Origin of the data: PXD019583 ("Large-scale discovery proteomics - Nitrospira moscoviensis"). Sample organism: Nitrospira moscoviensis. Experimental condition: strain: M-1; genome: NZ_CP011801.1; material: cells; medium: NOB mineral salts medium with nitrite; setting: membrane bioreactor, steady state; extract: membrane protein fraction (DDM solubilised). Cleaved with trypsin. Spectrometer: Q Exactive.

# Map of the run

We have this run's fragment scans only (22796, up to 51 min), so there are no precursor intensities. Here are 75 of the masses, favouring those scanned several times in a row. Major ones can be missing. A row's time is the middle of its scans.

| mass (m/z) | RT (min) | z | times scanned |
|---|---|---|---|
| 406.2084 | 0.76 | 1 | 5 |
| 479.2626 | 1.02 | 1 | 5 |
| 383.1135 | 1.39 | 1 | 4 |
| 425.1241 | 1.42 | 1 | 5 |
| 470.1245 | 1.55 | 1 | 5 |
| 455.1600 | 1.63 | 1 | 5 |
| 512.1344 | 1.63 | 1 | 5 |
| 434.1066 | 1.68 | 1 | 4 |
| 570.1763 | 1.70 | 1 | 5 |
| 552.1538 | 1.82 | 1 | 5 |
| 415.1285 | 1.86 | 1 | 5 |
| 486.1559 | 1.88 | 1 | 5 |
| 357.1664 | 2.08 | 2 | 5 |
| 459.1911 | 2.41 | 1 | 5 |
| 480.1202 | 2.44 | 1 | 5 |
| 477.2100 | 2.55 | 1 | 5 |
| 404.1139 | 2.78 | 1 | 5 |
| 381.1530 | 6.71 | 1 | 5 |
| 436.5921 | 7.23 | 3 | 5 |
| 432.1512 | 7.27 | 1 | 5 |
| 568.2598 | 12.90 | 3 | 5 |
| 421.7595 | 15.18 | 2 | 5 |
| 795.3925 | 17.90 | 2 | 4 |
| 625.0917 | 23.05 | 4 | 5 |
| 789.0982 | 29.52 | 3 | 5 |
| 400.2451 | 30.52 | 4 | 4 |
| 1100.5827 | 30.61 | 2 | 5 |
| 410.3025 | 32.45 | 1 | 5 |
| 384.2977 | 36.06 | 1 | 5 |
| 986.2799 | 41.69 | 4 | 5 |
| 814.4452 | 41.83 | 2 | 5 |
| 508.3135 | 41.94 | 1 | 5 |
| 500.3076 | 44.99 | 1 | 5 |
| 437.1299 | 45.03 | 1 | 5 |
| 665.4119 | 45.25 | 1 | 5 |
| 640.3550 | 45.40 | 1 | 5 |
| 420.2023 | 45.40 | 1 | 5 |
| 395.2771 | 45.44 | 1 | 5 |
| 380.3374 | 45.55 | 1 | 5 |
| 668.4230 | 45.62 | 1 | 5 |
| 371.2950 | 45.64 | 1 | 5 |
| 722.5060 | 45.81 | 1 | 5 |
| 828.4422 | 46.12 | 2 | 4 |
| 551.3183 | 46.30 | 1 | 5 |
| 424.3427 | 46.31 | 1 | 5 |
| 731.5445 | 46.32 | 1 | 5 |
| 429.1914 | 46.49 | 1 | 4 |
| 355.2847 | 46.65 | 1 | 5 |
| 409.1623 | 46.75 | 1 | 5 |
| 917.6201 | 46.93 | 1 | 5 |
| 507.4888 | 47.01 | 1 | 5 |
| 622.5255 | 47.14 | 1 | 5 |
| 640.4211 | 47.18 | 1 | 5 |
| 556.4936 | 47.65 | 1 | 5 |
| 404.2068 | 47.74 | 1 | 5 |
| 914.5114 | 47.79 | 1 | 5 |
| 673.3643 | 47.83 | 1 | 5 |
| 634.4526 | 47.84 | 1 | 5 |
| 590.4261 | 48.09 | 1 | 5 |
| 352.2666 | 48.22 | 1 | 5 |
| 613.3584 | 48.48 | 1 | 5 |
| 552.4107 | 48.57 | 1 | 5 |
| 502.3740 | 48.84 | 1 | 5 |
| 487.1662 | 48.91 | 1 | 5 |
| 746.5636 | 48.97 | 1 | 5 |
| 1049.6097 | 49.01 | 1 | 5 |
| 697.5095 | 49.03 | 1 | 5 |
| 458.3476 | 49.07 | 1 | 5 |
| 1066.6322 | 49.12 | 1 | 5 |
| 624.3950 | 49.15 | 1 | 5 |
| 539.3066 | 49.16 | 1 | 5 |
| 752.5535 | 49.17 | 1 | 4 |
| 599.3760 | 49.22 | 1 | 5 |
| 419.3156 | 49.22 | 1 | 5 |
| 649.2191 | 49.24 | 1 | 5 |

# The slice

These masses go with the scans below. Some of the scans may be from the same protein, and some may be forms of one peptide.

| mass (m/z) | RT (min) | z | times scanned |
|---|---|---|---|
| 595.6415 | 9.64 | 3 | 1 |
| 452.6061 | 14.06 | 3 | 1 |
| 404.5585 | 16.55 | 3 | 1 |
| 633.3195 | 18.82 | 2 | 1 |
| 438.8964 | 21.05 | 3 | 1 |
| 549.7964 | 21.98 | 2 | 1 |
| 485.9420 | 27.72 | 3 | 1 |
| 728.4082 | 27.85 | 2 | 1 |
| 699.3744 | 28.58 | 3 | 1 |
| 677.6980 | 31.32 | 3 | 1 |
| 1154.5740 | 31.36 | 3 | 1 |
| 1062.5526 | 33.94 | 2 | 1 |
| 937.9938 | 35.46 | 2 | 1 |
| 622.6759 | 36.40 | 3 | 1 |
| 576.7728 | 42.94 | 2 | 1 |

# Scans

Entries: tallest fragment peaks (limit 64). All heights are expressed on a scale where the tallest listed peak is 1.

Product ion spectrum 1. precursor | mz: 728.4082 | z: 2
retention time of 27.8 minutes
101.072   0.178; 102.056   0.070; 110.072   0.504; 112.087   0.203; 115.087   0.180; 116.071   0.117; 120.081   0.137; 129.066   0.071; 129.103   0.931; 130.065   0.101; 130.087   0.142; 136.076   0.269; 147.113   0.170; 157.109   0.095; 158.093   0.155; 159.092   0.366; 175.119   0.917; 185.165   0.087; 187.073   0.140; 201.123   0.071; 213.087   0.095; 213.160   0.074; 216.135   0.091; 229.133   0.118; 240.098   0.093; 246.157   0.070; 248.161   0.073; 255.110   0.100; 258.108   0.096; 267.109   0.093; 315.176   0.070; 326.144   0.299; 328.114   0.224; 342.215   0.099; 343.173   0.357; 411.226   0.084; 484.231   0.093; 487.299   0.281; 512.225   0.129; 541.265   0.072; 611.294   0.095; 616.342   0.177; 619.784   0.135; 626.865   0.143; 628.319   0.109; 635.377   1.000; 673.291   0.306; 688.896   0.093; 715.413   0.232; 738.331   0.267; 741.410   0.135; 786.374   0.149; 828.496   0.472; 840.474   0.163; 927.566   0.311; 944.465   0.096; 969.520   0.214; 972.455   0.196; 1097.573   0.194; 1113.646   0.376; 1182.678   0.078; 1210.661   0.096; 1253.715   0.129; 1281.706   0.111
Marked peaks:
175.119	y(1)
246.157	y(2)
487.299	y(4)
616.342	y(5)
715.413	y(6)
828.496	y(7)
927.566	y(8)
1113.646	y(9)
635.377	y(10)²⁺
187.073	b(2)
343.173	b(3)
628.319	b(5)
741.410	b(6)
840.474	b(7)
969.520	b(8)
1097.573	b(9)
1210.661	b(10)
1281.706	b(11)
157.109	y(1)-H2O
158.093	y(1)-NH3
229.133	y(2)-NH3
342.215	y(3)-NH3
626.865	y(10)-NH3²⁺
326.144	b(3)-NH3
512.225	b(4)-NH3
611.294	b(5)-NH3
315.176	a(3)
185.165	int(VL-CO)
213.160	int(VL)
240.098	int(EQ-H2O)
258.108	int(EQ)
101.072	imm(Q)
102.056	imm(E)
112.087	imm(R-NH3)
159.092	imm(W)
Top candidate: ADRWVLVEQLAR
Posterior probability: 0.99
Alternative assignments: none close
Another precursor seems to contribute: TREGNDLWHEMQESKVIDPDDYTK (4+), giving y(1) 147.113, y(2) 248.161, y(3) 411.226, b(6) 673.291, y(6) 738.331, b(7) 786.374, b(8) 972.455

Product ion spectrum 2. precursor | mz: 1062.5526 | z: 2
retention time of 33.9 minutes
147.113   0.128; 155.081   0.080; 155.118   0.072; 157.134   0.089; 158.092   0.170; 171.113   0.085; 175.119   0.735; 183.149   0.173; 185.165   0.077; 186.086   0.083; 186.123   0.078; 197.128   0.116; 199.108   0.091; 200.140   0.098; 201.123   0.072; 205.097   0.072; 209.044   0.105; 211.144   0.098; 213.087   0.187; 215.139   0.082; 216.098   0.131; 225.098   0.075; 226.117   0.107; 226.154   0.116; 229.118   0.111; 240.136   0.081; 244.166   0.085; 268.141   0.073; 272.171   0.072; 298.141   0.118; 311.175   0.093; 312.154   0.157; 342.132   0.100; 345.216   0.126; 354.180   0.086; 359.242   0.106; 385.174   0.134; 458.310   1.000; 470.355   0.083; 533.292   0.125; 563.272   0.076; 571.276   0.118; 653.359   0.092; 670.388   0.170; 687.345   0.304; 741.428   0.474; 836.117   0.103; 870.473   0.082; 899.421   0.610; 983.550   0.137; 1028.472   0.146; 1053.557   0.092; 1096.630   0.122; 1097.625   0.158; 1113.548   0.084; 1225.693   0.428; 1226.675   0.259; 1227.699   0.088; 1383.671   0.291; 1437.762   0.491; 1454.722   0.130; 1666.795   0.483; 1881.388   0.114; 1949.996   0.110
Marked peaks:
175.119	y(1)
359.242	y(3)
458.310	y(4)
670.388	y(6)
741.428	y(7)
870.473	y(8)
983.550	y(9)
1096.630	y(10)
1225.693	y(11)
1437.762	y(13)
229.118	b(2)
687.345	b(6)
899.421	b(8)
1028.472	b(9)
571.276	b(10)²⁺
1383.671	b(12)
1454.722	b(13)
1666.795	b(15)
1949.996	b(18)
158.092	y(1)-NH3
653.359	y(6)-NH3
298.141	b(3)-H2O
385.174	b(4)-H2O
201.123	a(2)
1053.557	precursor-H2O²⁺
213.087	int(PD)
216.098	int(SQ)
312.154	int(PDV)
342.132	int(PDE)
1097.625	y(10) 13C
Top candidate: (+27.99)-SLSSQRPDELLEAPDVLAR
Posterior probability: 0.85
Alternative assignments: another sequence or form, 0.15

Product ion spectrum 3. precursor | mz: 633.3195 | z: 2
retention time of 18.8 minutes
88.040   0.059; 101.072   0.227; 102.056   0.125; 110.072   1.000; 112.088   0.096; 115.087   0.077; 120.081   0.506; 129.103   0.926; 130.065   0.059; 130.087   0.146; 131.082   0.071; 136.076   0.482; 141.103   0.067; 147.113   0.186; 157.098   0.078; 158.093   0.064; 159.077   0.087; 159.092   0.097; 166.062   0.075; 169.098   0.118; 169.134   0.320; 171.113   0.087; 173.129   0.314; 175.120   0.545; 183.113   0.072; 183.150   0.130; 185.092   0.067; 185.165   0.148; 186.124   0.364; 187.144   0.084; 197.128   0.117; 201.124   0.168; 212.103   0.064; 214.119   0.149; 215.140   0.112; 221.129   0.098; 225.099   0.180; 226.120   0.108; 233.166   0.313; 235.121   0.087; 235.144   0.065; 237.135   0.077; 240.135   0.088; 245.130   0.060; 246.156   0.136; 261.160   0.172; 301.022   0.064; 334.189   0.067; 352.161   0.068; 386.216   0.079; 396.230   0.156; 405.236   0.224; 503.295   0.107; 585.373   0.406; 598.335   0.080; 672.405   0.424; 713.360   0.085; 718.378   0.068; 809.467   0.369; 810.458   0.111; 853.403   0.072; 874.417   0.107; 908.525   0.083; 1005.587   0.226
Marked peaks:
175.120	y(1)
598.335	y(4)
713.360	y(5)
201.124	b(2)
158.093	y(1)-NH3
183.113	b(2)-H2O
173.129	a(2)
88.040	imm(D)
110.072	imm(H)
112.088	imm(R-NH3)
120.081	imm(F)
136.076	imm(Y)
Top candidate: SLTNHDFLYR
Posterior probability: 0.90
Alternative assignments: none close
Another precursor seems to contribute: IFPVHSPIVTR (2+), giving b(2) 261.160, y(5) 585.373, y(6) 672.405, y(7) 809.467, y(8) 908.525, y(9) 1005.587

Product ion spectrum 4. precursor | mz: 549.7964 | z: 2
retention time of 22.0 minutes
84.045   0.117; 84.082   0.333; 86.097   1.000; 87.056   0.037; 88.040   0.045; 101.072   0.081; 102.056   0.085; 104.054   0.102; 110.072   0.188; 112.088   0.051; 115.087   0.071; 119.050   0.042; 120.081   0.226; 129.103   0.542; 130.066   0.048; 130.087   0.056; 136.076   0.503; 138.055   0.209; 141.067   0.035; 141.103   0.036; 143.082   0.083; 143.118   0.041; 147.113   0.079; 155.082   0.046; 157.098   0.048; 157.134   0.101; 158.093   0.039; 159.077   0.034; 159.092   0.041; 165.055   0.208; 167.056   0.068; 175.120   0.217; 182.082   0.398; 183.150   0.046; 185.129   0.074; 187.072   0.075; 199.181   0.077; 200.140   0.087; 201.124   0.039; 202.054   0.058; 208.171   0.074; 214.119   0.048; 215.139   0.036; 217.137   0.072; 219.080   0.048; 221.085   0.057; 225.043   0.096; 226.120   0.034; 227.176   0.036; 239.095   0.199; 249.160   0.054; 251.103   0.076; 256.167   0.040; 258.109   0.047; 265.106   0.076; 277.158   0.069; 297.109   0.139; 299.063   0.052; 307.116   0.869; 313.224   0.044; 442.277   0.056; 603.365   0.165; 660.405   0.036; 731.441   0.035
Marked peaks:
182.082	y(1)
297.109	y(2)
200.140	b(2)
313.224	b(3)
660.405	b(6)
731.441	b(7)
214.119	int(AAA)
256.167	int(LAA)
258.109	int(AAD)
84.082	imm(K-NH3)
86.097	imm(L/I)
88.040	imm(D)
136.076	imm(Y)
Top candidate: AKIYLAAADY
Posterior probability: 0.75
Alternative assignments: another sequence or form, 0.25

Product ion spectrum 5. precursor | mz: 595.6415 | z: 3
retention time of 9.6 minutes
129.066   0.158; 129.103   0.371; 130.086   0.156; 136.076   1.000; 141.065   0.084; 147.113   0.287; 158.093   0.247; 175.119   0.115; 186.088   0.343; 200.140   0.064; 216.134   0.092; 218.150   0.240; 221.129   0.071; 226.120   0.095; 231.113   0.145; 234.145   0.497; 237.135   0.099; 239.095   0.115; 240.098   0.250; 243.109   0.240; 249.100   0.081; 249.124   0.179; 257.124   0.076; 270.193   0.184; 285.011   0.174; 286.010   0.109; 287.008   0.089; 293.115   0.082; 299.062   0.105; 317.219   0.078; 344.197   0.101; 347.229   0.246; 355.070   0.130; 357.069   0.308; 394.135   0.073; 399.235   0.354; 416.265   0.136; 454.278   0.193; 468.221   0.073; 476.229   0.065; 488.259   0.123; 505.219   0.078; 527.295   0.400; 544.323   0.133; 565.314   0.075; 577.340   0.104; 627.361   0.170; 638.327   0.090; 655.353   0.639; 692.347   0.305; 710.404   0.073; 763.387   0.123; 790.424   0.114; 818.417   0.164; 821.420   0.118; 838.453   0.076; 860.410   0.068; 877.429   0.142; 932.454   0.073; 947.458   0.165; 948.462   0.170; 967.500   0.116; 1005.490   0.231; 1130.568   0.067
Marked peaks:
147.113	y(1)
218.150	y(2)
317.219	y(3)
454.278	y(4)
838.453	y(7)
967.500	y(8)
1130.568	y(9)
270.193	b(2)
399.235	b(3)
527.295	b(4)
655.353	b(5)
818.417	b(6)
947.458	b(7)
129.103	y(1)-H2O
130.086	y(1)-NH3
200.140	y(2)-H2O
565.314	y(5)-NH3
821.420	y(7)-NH3
638.327	b(5)-NH3
627.361	a(5)
790.424	a(6)
136.076	imm(Y)
948.462	b(7) 13C
Top candidate: RLEQQYEQQQHVAK
Posterior probability: 0.99
Alternative assignments: none close

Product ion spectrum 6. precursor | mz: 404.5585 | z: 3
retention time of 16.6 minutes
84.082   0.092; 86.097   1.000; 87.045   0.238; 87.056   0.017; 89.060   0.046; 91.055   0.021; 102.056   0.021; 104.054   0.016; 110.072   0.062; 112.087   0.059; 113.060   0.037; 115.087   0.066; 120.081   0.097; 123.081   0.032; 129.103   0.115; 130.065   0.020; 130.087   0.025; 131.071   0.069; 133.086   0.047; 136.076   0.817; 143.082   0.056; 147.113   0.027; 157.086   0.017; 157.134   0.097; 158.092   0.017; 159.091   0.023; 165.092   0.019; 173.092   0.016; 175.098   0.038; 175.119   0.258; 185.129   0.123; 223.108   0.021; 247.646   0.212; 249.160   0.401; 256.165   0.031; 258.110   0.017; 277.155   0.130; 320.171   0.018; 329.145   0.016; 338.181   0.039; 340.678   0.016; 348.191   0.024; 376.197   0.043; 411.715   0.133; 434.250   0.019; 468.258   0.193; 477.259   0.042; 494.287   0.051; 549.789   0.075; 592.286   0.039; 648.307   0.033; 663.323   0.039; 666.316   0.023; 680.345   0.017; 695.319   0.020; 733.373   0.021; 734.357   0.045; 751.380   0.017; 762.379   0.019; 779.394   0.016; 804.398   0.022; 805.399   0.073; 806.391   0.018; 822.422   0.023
Marked peaks:
175.119	y(1)
494.287	y(3)
247.646	y(3)²⁺
680.345	y(5)
340.678	y(5)²⁺
751.380	y(6)
376.197	y(6)²⁺
822.422	y(7)
411.715	y(7)²⁺
468.258	y(8)²⁺
549.789	y(9)²⁺
277.155	b(2)
158.092	y(1)-NH3
477.259	y(3)-NH3
592.286	y(4)-NH3
663.323	y(5)-NH3
733.373	y(6)-H2O
734.357	y(6)-NH3
805.399	y(7)-NH3
249.160	a(2)
115.087	int(AA-CO)
143.082	int(AA)
157.134	int(LA-CO)
185.129	int(LA)
256.165	int(LAA)
258.110	int(AAD)
320.171	int(YR)
329.145	int(AAAD)
348.191	int(YLA)
86.097	imm(L/I)
112.087	imm(R-NH3)
136.076	imm(Y)
Top candidate: IYLAAADYRR
Posterior probability: 0.99
Alternative assignments: none close

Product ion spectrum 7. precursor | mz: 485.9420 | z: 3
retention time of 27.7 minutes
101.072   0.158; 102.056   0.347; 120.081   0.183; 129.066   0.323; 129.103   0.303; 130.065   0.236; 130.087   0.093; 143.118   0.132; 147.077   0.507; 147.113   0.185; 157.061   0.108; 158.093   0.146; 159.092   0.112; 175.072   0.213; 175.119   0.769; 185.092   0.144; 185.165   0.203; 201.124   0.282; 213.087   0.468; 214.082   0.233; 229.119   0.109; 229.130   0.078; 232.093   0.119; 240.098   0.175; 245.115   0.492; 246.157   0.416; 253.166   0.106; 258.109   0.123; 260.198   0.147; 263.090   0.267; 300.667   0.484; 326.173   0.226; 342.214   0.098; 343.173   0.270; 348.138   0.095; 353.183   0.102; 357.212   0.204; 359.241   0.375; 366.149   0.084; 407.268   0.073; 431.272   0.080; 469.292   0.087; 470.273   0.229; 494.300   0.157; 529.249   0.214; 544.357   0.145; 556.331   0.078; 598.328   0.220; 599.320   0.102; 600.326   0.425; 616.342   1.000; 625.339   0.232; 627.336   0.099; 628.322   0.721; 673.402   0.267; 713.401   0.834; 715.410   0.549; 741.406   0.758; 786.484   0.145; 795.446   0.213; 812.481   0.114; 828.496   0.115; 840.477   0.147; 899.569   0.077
Same neutral mass as scan 1, in a different charge state and at about the same time. Shared peaks include that scan's b(5), b(6), b(7), y(1), y(2), y(5), y(6) and y(7).
Marked peaks:
175.119	y(1)
246.157	y(2)
359.241	y(3)
616.342	y(5)
715.410	y(6)
828.496	y(7)
343.173	b(3)
529.249	b(4)
628.322	b(5)
741.406	b(6)
840.477	b(7)
158.093	y(1)-NH3
229.130	y(2)-NH3
342.214	y(3)-NH3
469.292	y(4)-H2O
470.273	y(4)-NH3
598.328	y(5)-H2O
599.320	y(5)-NH3
600.326	a(5)
812.481	a(7)
101.072	imm(Q)
102.056	imm(E)
159.092	imm(W)
Top candidate: ADRWVLVEQLAR
Posterior probability: 0.99
Alternative assignments: none close
Another precursor seems to contribute: IRTNIDIPDLIEIQKR (4+), giving y(3) 431.272, y(4) 544.357, y(5) 673.402, b(6) 713.401, y(6) 786.484, y(7) 899.569

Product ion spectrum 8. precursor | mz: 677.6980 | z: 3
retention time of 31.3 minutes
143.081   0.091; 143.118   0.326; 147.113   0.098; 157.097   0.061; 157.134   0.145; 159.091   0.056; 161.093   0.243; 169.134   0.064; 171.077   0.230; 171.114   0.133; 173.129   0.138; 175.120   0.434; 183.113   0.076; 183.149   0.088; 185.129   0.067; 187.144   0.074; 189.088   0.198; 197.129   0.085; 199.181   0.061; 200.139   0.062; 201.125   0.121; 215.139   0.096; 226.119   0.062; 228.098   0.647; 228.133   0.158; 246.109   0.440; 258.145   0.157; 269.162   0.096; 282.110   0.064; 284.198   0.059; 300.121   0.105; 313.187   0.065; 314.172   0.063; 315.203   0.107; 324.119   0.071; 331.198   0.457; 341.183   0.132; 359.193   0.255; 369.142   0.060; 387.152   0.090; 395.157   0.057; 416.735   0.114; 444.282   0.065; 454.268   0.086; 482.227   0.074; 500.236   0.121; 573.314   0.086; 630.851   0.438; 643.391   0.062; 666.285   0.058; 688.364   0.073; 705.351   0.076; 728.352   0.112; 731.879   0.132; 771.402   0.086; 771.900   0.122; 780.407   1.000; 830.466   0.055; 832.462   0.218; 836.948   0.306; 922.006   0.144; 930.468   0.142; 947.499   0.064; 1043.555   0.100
Marked peaks:
175.120	y(1)
832.462	y(7)
416.735	y(7)²⁺
947.499	y(8)
630.851	y(11)²⁺
688.364	y(12)²⁺
731.879	y(13)²⁺
780.407	y(14)²⁺
836.948	y(15)²⁺
922.006	y(17)²⁺
189.088	b(2)
246.109	b(3)
359.193	b(4)
573.314	y(5)-NH3
930.468	y(8)-NH3
1043.555	y(9)-NH3
771.900	y(14)-NH3²⁺
171.077	b(2)-H2O
228.098	b(3)-H2O
341.183	b(4)-H2O
454.268	b(5)-H2O
161.093	a(2)
331.198	a(4)
143.118	int(GI-CO)
157.134	int(IA-CO)
171.114	int(GI)
173.129	int(SL-CO)
183.113	int(SL-H2O)
185.129	int(IA)
201.125	int(SL)
258.145	int(SGI)
282.110	int(PSD-H2O)
284.198	int(GIL)
300.121	int(PSD)
314.172	int(EIA)
387.152	int(PSDS)
500.236	int(PSDSL)
Top candidate: TSGILPSDSLIDEIATSRR
Posterior probability: 0.99
Alternative assignments: none close

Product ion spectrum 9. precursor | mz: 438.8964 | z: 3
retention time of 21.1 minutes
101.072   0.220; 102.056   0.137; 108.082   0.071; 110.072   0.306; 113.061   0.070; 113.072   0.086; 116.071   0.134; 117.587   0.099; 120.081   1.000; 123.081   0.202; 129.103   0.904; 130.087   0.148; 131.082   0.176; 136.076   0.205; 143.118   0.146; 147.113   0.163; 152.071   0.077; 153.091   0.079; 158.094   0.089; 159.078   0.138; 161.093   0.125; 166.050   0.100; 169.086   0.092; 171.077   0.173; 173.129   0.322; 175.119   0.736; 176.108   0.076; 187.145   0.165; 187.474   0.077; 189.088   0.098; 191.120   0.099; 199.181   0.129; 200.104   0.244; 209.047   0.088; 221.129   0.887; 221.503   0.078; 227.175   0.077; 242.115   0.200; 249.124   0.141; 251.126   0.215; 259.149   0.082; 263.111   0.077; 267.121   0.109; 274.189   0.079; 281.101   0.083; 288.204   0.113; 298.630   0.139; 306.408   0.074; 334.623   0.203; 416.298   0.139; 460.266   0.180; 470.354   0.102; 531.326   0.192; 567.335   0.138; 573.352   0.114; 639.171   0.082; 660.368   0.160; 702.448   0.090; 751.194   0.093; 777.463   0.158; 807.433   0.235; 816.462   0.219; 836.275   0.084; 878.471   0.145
Marked peaks:
175.119	y(1)
416.298	y(3)
531.326	y(4)
660.368	y(5)
807.433	y(6)
878.471	y(7)
249.124	b(2)
158.094	y(1)-NH3
221.129	a(2)
102.056	imm(E)
120.081	imm(F)
Top candidate: TFTSAFEDIKR
Posterior probability: 0.99
Alternative assignments: none close

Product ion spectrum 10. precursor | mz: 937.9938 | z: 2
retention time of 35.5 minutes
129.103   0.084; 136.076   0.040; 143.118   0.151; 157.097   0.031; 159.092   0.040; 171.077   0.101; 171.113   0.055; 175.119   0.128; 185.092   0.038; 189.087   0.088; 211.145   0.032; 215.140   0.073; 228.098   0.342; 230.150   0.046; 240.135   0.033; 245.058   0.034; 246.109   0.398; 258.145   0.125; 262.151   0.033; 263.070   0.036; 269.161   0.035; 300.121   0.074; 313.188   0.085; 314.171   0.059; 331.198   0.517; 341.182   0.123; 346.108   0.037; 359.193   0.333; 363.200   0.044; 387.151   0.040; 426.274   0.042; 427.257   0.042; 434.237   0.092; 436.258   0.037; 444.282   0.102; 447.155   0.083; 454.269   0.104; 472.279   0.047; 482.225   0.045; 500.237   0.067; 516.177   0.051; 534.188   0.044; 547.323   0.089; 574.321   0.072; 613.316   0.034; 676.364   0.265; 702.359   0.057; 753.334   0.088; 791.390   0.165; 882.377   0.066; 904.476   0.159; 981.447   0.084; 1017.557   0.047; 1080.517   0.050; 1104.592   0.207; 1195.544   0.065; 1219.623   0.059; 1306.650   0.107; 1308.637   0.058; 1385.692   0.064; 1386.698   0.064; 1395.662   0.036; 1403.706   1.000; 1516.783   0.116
Compared with scan 8, the neutral mass is about 156.10 Da lighter. Recurring here: scan 8's b(2), b(3), b(4) and y(1). Moved by the same mass, divided by the ion's charge: that scan's y(7) to 676.364 (y(6) here), y(8) to 791.390 (y(7) here), y(14)²⁺ to 702.359 (y(13)²⁺ here).
Marked peaks:
175.119	y(1)
262.151	y(2)
363.200	y(3)
434.237	y(4)
547.323	y(5)
676.364	y(6)
791.390	y(7)
904.476	y(8)
1017.557	y(9)
1104.592	y(10)
1219.623	y(11)
1306.650	y(12)
1403.706	y(13)
702.359	y(13)²⁺
1516.783	y(14)
189.087	b(2)
246.109	b(3)
359.193	b(4)
472.279	b(5)
1385.692	y(13)-H2O
171.077	b(2)-H2O
228.098	b(3)-H2O
341.182	b(4)-H2O
454.269	b(5)-H2O
331.198	a(4)
444.282	a(5)
143.118	int(GI-CO)
157.097	int(PS-CO)
171.113	int(GI)
185.092	int(PS)
211.145	int(LP)
240.135	int(SGI-H2O)
258.145	int(SGI)
300.121	int(PSD)
314.171	int(EIA)
387.151	int(PSDS)
500.237	int(PSDSL)
613.316	int(PSDSLI)
1386.698	y(13)-H2O 13C
Top candidate: TSGILPSDSLIDEIATSR
Posterior probability: 0.99
Alternative assignments: none close

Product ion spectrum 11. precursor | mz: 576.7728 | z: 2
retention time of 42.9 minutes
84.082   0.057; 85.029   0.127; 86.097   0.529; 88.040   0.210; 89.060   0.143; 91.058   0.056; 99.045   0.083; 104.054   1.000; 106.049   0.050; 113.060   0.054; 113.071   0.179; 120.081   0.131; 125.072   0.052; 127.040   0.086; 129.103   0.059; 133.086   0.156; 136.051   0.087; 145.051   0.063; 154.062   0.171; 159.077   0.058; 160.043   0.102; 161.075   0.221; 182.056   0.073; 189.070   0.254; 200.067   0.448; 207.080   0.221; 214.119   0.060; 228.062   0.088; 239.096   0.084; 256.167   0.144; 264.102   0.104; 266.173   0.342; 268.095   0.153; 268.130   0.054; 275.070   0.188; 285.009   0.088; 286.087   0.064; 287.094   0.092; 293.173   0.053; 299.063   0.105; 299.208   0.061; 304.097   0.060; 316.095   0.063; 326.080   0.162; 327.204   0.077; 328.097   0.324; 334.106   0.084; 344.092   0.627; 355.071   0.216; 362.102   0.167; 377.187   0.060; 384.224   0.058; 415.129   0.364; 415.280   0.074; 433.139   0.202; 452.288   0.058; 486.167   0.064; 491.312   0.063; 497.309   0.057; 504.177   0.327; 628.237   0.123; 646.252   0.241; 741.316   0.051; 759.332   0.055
Marked peaks: none
Top candidate: no peptide assigned

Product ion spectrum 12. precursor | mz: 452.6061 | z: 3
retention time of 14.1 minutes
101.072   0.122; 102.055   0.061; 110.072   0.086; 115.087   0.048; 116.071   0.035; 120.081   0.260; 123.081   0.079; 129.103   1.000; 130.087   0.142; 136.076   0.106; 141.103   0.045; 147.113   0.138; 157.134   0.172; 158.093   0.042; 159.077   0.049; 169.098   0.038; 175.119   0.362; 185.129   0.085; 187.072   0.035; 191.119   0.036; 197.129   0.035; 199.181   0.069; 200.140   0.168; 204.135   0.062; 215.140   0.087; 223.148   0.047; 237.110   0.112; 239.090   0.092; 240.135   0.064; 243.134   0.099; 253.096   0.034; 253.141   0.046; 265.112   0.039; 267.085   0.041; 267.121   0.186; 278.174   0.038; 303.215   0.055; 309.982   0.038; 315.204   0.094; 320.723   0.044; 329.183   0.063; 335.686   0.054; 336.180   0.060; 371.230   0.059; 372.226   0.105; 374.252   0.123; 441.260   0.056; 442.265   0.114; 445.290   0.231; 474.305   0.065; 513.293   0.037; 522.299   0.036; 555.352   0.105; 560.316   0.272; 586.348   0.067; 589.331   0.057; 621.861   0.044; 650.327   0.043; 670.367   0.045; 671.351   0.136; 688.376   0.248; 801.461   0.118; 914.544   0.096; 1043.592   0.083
Marked peaks:
175.119	y(1)
303.215	y(2)
374.252	y(3)
445.290	y(4)
223.148	y(4)²⁺
560.316	y(5)
688.376	y(6)
801.461	y(7)
914.544	y(8)
1043.592	y(9)
522.299	y(9)²⁺
586.348	y(10)²⁺
621.861	y(11)²⁺
185.129	b(2)
442.265	b(4)
555.352	b(5)
158.093	y(1)-NH3
670.367	y(6)-H2O
671.351	y(6)-NH3
335.686	y(6)-H2O²⁺
336.180	y(6)-NH3²⁺
513.293	y(9)-H2O²⁺
157.134	a(2)
329.183	int(AKE)
371.230	int(KEL)
101.072	imm(Q)
102.055	imm(E)
Top candidate: IAKELIQDAAKR
Posterior probability: 0.99
Alternative assignments: none close

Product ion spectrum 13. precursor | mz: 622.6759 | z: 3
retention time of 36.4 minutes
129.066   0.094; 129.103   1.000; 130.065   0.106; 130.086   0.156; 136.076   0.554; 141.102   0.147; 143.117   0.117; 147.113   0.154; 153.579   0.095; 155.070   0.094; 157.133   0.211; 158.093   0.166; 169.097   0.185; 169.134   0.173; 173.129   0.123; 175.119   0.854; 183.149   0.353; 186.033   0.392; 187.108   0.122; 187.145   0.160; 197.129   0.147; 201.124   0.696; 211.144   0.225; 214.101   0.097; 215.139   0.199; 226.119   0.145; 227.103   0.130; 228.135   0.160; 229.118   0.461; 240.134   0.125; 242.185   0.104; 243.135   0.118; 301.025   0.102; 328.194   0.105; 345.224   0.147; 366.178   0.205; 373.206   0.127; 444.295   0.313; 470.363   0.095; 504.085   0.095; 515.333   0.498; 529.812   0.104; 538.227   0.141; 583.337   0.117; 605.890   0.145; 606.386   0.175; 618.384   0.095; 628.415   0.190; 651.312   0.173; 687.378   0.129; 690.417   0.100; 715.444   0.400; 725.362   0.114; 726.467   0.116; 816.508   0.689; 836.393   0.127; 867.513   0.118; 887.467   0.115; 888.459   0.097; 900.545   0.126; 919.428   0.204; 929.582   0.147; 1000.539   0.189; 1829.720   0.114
Marked peaks:
175.119	y(1)
345.224	y(3)
444.295	y(4)
515.333	y(5)
628.415	y(6)
715.444	y(7)
929.582	y(9)
229.118	b(2)
366.178	b(3)
538.227	b(5)
651.312	b(6)
836.393	b(8)
158.093	y(1)-NH3
919.428	b(9)-H2O
201.124	a(2)
187.145	int(TL-CO)
197.129	int(TL-H2O)
215.139	int(TL)
228.135	int(GIG)
373.206	int(TSLA)
Top candidate: DLHDGIGQTLTSLAVGLR
Posterior probability: 0.99
Alternative assignments: none close

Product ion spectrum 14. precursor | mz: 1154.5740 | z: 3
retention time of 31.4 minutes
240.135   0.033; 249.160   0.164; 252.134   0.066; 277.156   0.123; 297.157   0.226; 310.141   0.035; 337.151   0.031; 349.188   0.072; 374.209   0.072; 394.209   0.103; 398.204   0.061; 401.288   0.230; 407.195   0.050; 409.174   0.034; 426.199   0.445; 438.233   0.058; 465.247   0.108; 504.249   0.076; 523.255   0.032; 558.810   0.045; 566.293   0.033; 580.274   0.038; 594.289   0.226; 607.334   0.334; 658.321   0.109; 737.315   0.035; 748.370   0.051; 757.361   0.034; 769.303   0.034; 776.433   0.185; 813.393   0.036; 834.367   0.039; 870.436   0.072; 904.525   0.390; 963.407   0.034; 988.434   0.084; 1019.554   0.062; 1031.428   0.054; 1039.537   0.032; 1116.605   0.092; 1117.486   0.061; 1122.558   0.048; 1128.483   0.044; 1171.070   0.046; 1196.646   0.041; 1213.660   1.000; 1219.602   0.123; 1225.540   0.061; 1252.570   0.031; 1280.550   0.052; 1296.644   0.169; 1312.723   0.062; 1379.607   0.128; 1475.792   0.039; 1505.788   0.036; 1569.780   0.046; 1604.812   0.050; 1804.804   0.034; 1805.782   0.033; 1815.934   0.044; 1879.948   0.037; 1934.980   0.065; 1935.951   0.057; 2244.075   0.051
Marked peaks:
401.288	y(3)
776.433	y(6)
904.525	y(7)
1019.554	y(8)
1116.605	y(9)
558.810	y(9)²⁺
1213.660	y(10)
607.334	y(10)²⁺
1312.723	y(11)
1475.792	y(12)
2244.075	y(19)
1122.558	y(19)²⁺
1171.070	y(20)²⁺
1219.602	y(21)²⁺
1296.644	y(23)²⁺
277.156	b(2)
374.209	b(3)
870.436	b(8)
1196.646	y(10)-NH3
249.160	a(2)
252.134	int(PGP)
297.157	int(APQ)
310.141	int(PPD)
349.188	int(PGPP)
394.209	int(PAPQ)
407.195	int(PPPD)
426.199	int(PQAE)
438.233	int(PPDK)
465.247	int(PAPQA)
504.249	int(DKPY)
523.255	int(PQAEP)
580.274	int(PQAEPG)
594.289	int(PAPQAE)
Top candidate: YLPAPQAEPGPPPPDSQDEYVPPDKPYDLLR
Posterior probability: 0.99
Alternative assignments: none close

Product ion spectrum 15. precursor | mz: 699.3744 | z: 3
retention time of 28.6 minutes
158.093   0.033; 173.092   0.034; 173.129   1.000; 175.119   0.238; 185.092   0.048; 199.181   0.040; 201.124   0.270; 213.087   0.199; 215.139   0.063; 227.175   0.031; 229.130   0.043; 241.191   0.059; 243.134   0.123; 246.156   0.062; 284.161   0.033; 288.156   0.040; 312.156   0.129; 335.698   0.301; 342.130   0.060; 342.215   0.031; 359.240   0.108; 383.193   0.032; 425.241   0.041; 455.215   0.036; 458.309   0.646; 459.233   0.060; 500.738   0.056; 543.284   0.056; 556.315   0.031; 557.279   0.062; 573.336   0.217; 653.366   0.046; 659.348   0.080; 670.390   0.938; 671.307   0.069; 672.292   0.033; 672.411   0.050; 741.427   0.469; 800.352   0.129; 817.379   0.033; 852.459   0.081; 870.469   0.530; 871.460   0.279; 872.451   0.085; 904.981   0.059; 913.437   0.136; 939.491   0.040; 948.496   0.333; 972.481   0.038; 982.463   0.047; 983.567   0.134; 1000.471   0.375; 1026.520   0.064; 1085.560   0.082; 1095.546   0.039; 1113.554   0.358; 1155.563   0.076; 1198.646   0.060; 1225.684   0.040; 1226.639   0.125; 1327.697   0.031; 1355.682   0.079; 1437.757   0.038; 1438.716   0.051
Compared with scan 2, this peptide measures about 27.99 Da lighter. The peaks in common include scan 2's y(1), y(3), y(4), y(6), y(7), y(8), y(11) and y(13). Moved by the same mass, divided by the ion's charge: scan 2's b(2) to 201.124, b(6) to 659.348, b(9) to 1000.471, b(10)²⁺ to 557.279, b(12) to 1355.682.
Marked peaks:
175.119	y(1)
246.156	y(2)
359.240	y(3)
458.309	y(4)
573.336	y(5)
670.390	y(6)
335.698	y(6)²⁺
741.427	y(7)
870.469	y(8)
1225.684	y(11)
1437.757	y(13)
904.981	y(16)²⁺
948.496	y(17)²⁺
201.124	b(2)
288.156	b(3)
659.348	b(6)
1000.471	b(9)
500.738	b(9)²⁺
1113.554	b(10)
557.279	b(10)²⁺
1226.639	b(11)
1355.682	b(12)
158.093	y(1)-NH3
229.130	y(2)-NH3
342.215	y(3)-NH3
556.315	y(5)-NH3
653.366	y(6)-NH3
852.459	y(8)-H2O
939.491	y(17)-H2O²⁺
982.463	b(9)-H2O
1095.546	b(10)-H2O
173.129	a(2)
972.481	a(9)
1085.560	a(10)
1198.646	a(11)
185.092	int(PD-CO)
199.181	int(LL-CO)
213.087	int(PD)
215.139	int(EL-CO)
227.175	int(LL)
243.134	int(EL)
312.156	int(PDV)
342.130	int(PDE)
383.193	int(APDV)
425.241	int(PDVL)
455.215	int(PDEL)
459.233	int(SSQR)
Top candidate: SLSSQRPDELLEAPDVLAR
Posterior probability: 0.99
Alternative assignments: none close

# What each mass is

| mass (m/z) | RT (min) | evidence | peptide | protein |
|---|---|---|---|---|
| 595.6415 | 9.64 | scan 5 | RLEQQYEQQQHVAK | Putative Transposon Tn7 transposition protein TnsB (A0A0K2GJK8) |
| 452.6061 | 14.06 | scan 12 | IAKELIQDAAKR | Lipoprotein (A0A0K2GA76) |
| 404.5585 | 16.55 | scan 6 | IYLAAADYRR | Lipoprotein (A0A0K2GA76) |
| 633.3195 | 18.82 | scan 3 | SLTNHDFLYR | Novel STAND NTPase 5 domain-containing protein (A0A0K2G995) |
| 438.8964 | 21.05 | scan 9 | TFTSAFEDIKR | Putative Transposon Tn7 transposition protein TnsB (A0A0K2GJK8) |
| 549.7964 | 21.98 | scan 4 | AKIYLAAADY (uncertain) | Lipoprotein (A0A0K2GA76), if the peptide is right |
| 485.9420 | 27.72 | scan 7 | ADRWVLVEQLAR | Lipoprotein (A0A0K2GA76) |
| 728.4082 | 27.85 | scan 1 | ADRWVLVEQLAR | Lipoprotein (A0A0K2GA76) |
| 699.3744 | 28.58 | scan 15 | SLSSQRPDELLEAPDVLAR | Lipoprotein (A0A0K2GA76) |
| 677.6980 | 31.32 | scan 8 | TSGILPSDSLIDEIATSRR | Uncharacterized protein (A0A0K2GK18) |
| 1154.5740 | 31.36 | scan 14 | YLPAPQAEPGPPPPDSQDEYVPPDKPYDLLR | Putative Transposon Tn7 transposition protein TnsB (A0A0K2GJK8) |
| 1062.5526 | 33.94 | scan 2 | (+27.99)-SLSSQRPDELLEAPDVLAR | Lipoprotein (A0A0K2GA76) |
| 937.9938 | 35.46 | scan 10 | TSGILPSDSLIDEIATSR | Uncharacterized protein (A0A0K2GK18) |
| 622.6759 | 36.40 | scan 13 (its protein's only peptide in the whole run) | DLHDGIGQTLTSLAVGLR | histidine kinase (A0A0K2GI41) (rests on one peptide) |
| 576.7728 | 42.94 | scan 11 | unassigned | - |

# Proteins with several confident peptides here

- Scans 1, 2, 6, 7, 12 and 15: 4 peptides of Lipoprotein (NITMOv2_1444, A0A0K2GA76). These scans cover residues 44-53 and 91-133 of its 178 residues. Scan 4 may belong here too.
- Scans 5, 9 and 14: 3 peptides of Putative Transposon Tn7 transposition protein TnsB (NITMOv2_0119, A0A0K2GJK8). These scans cover residues 212-222 and 668-712 of its 729 residues.
- Scans 8 and 10: 2 peptides of Uncharacterized protein (NITMOv2_4574, A0A0K2GK18). These scans cover residues 35-53 of its 245 residues.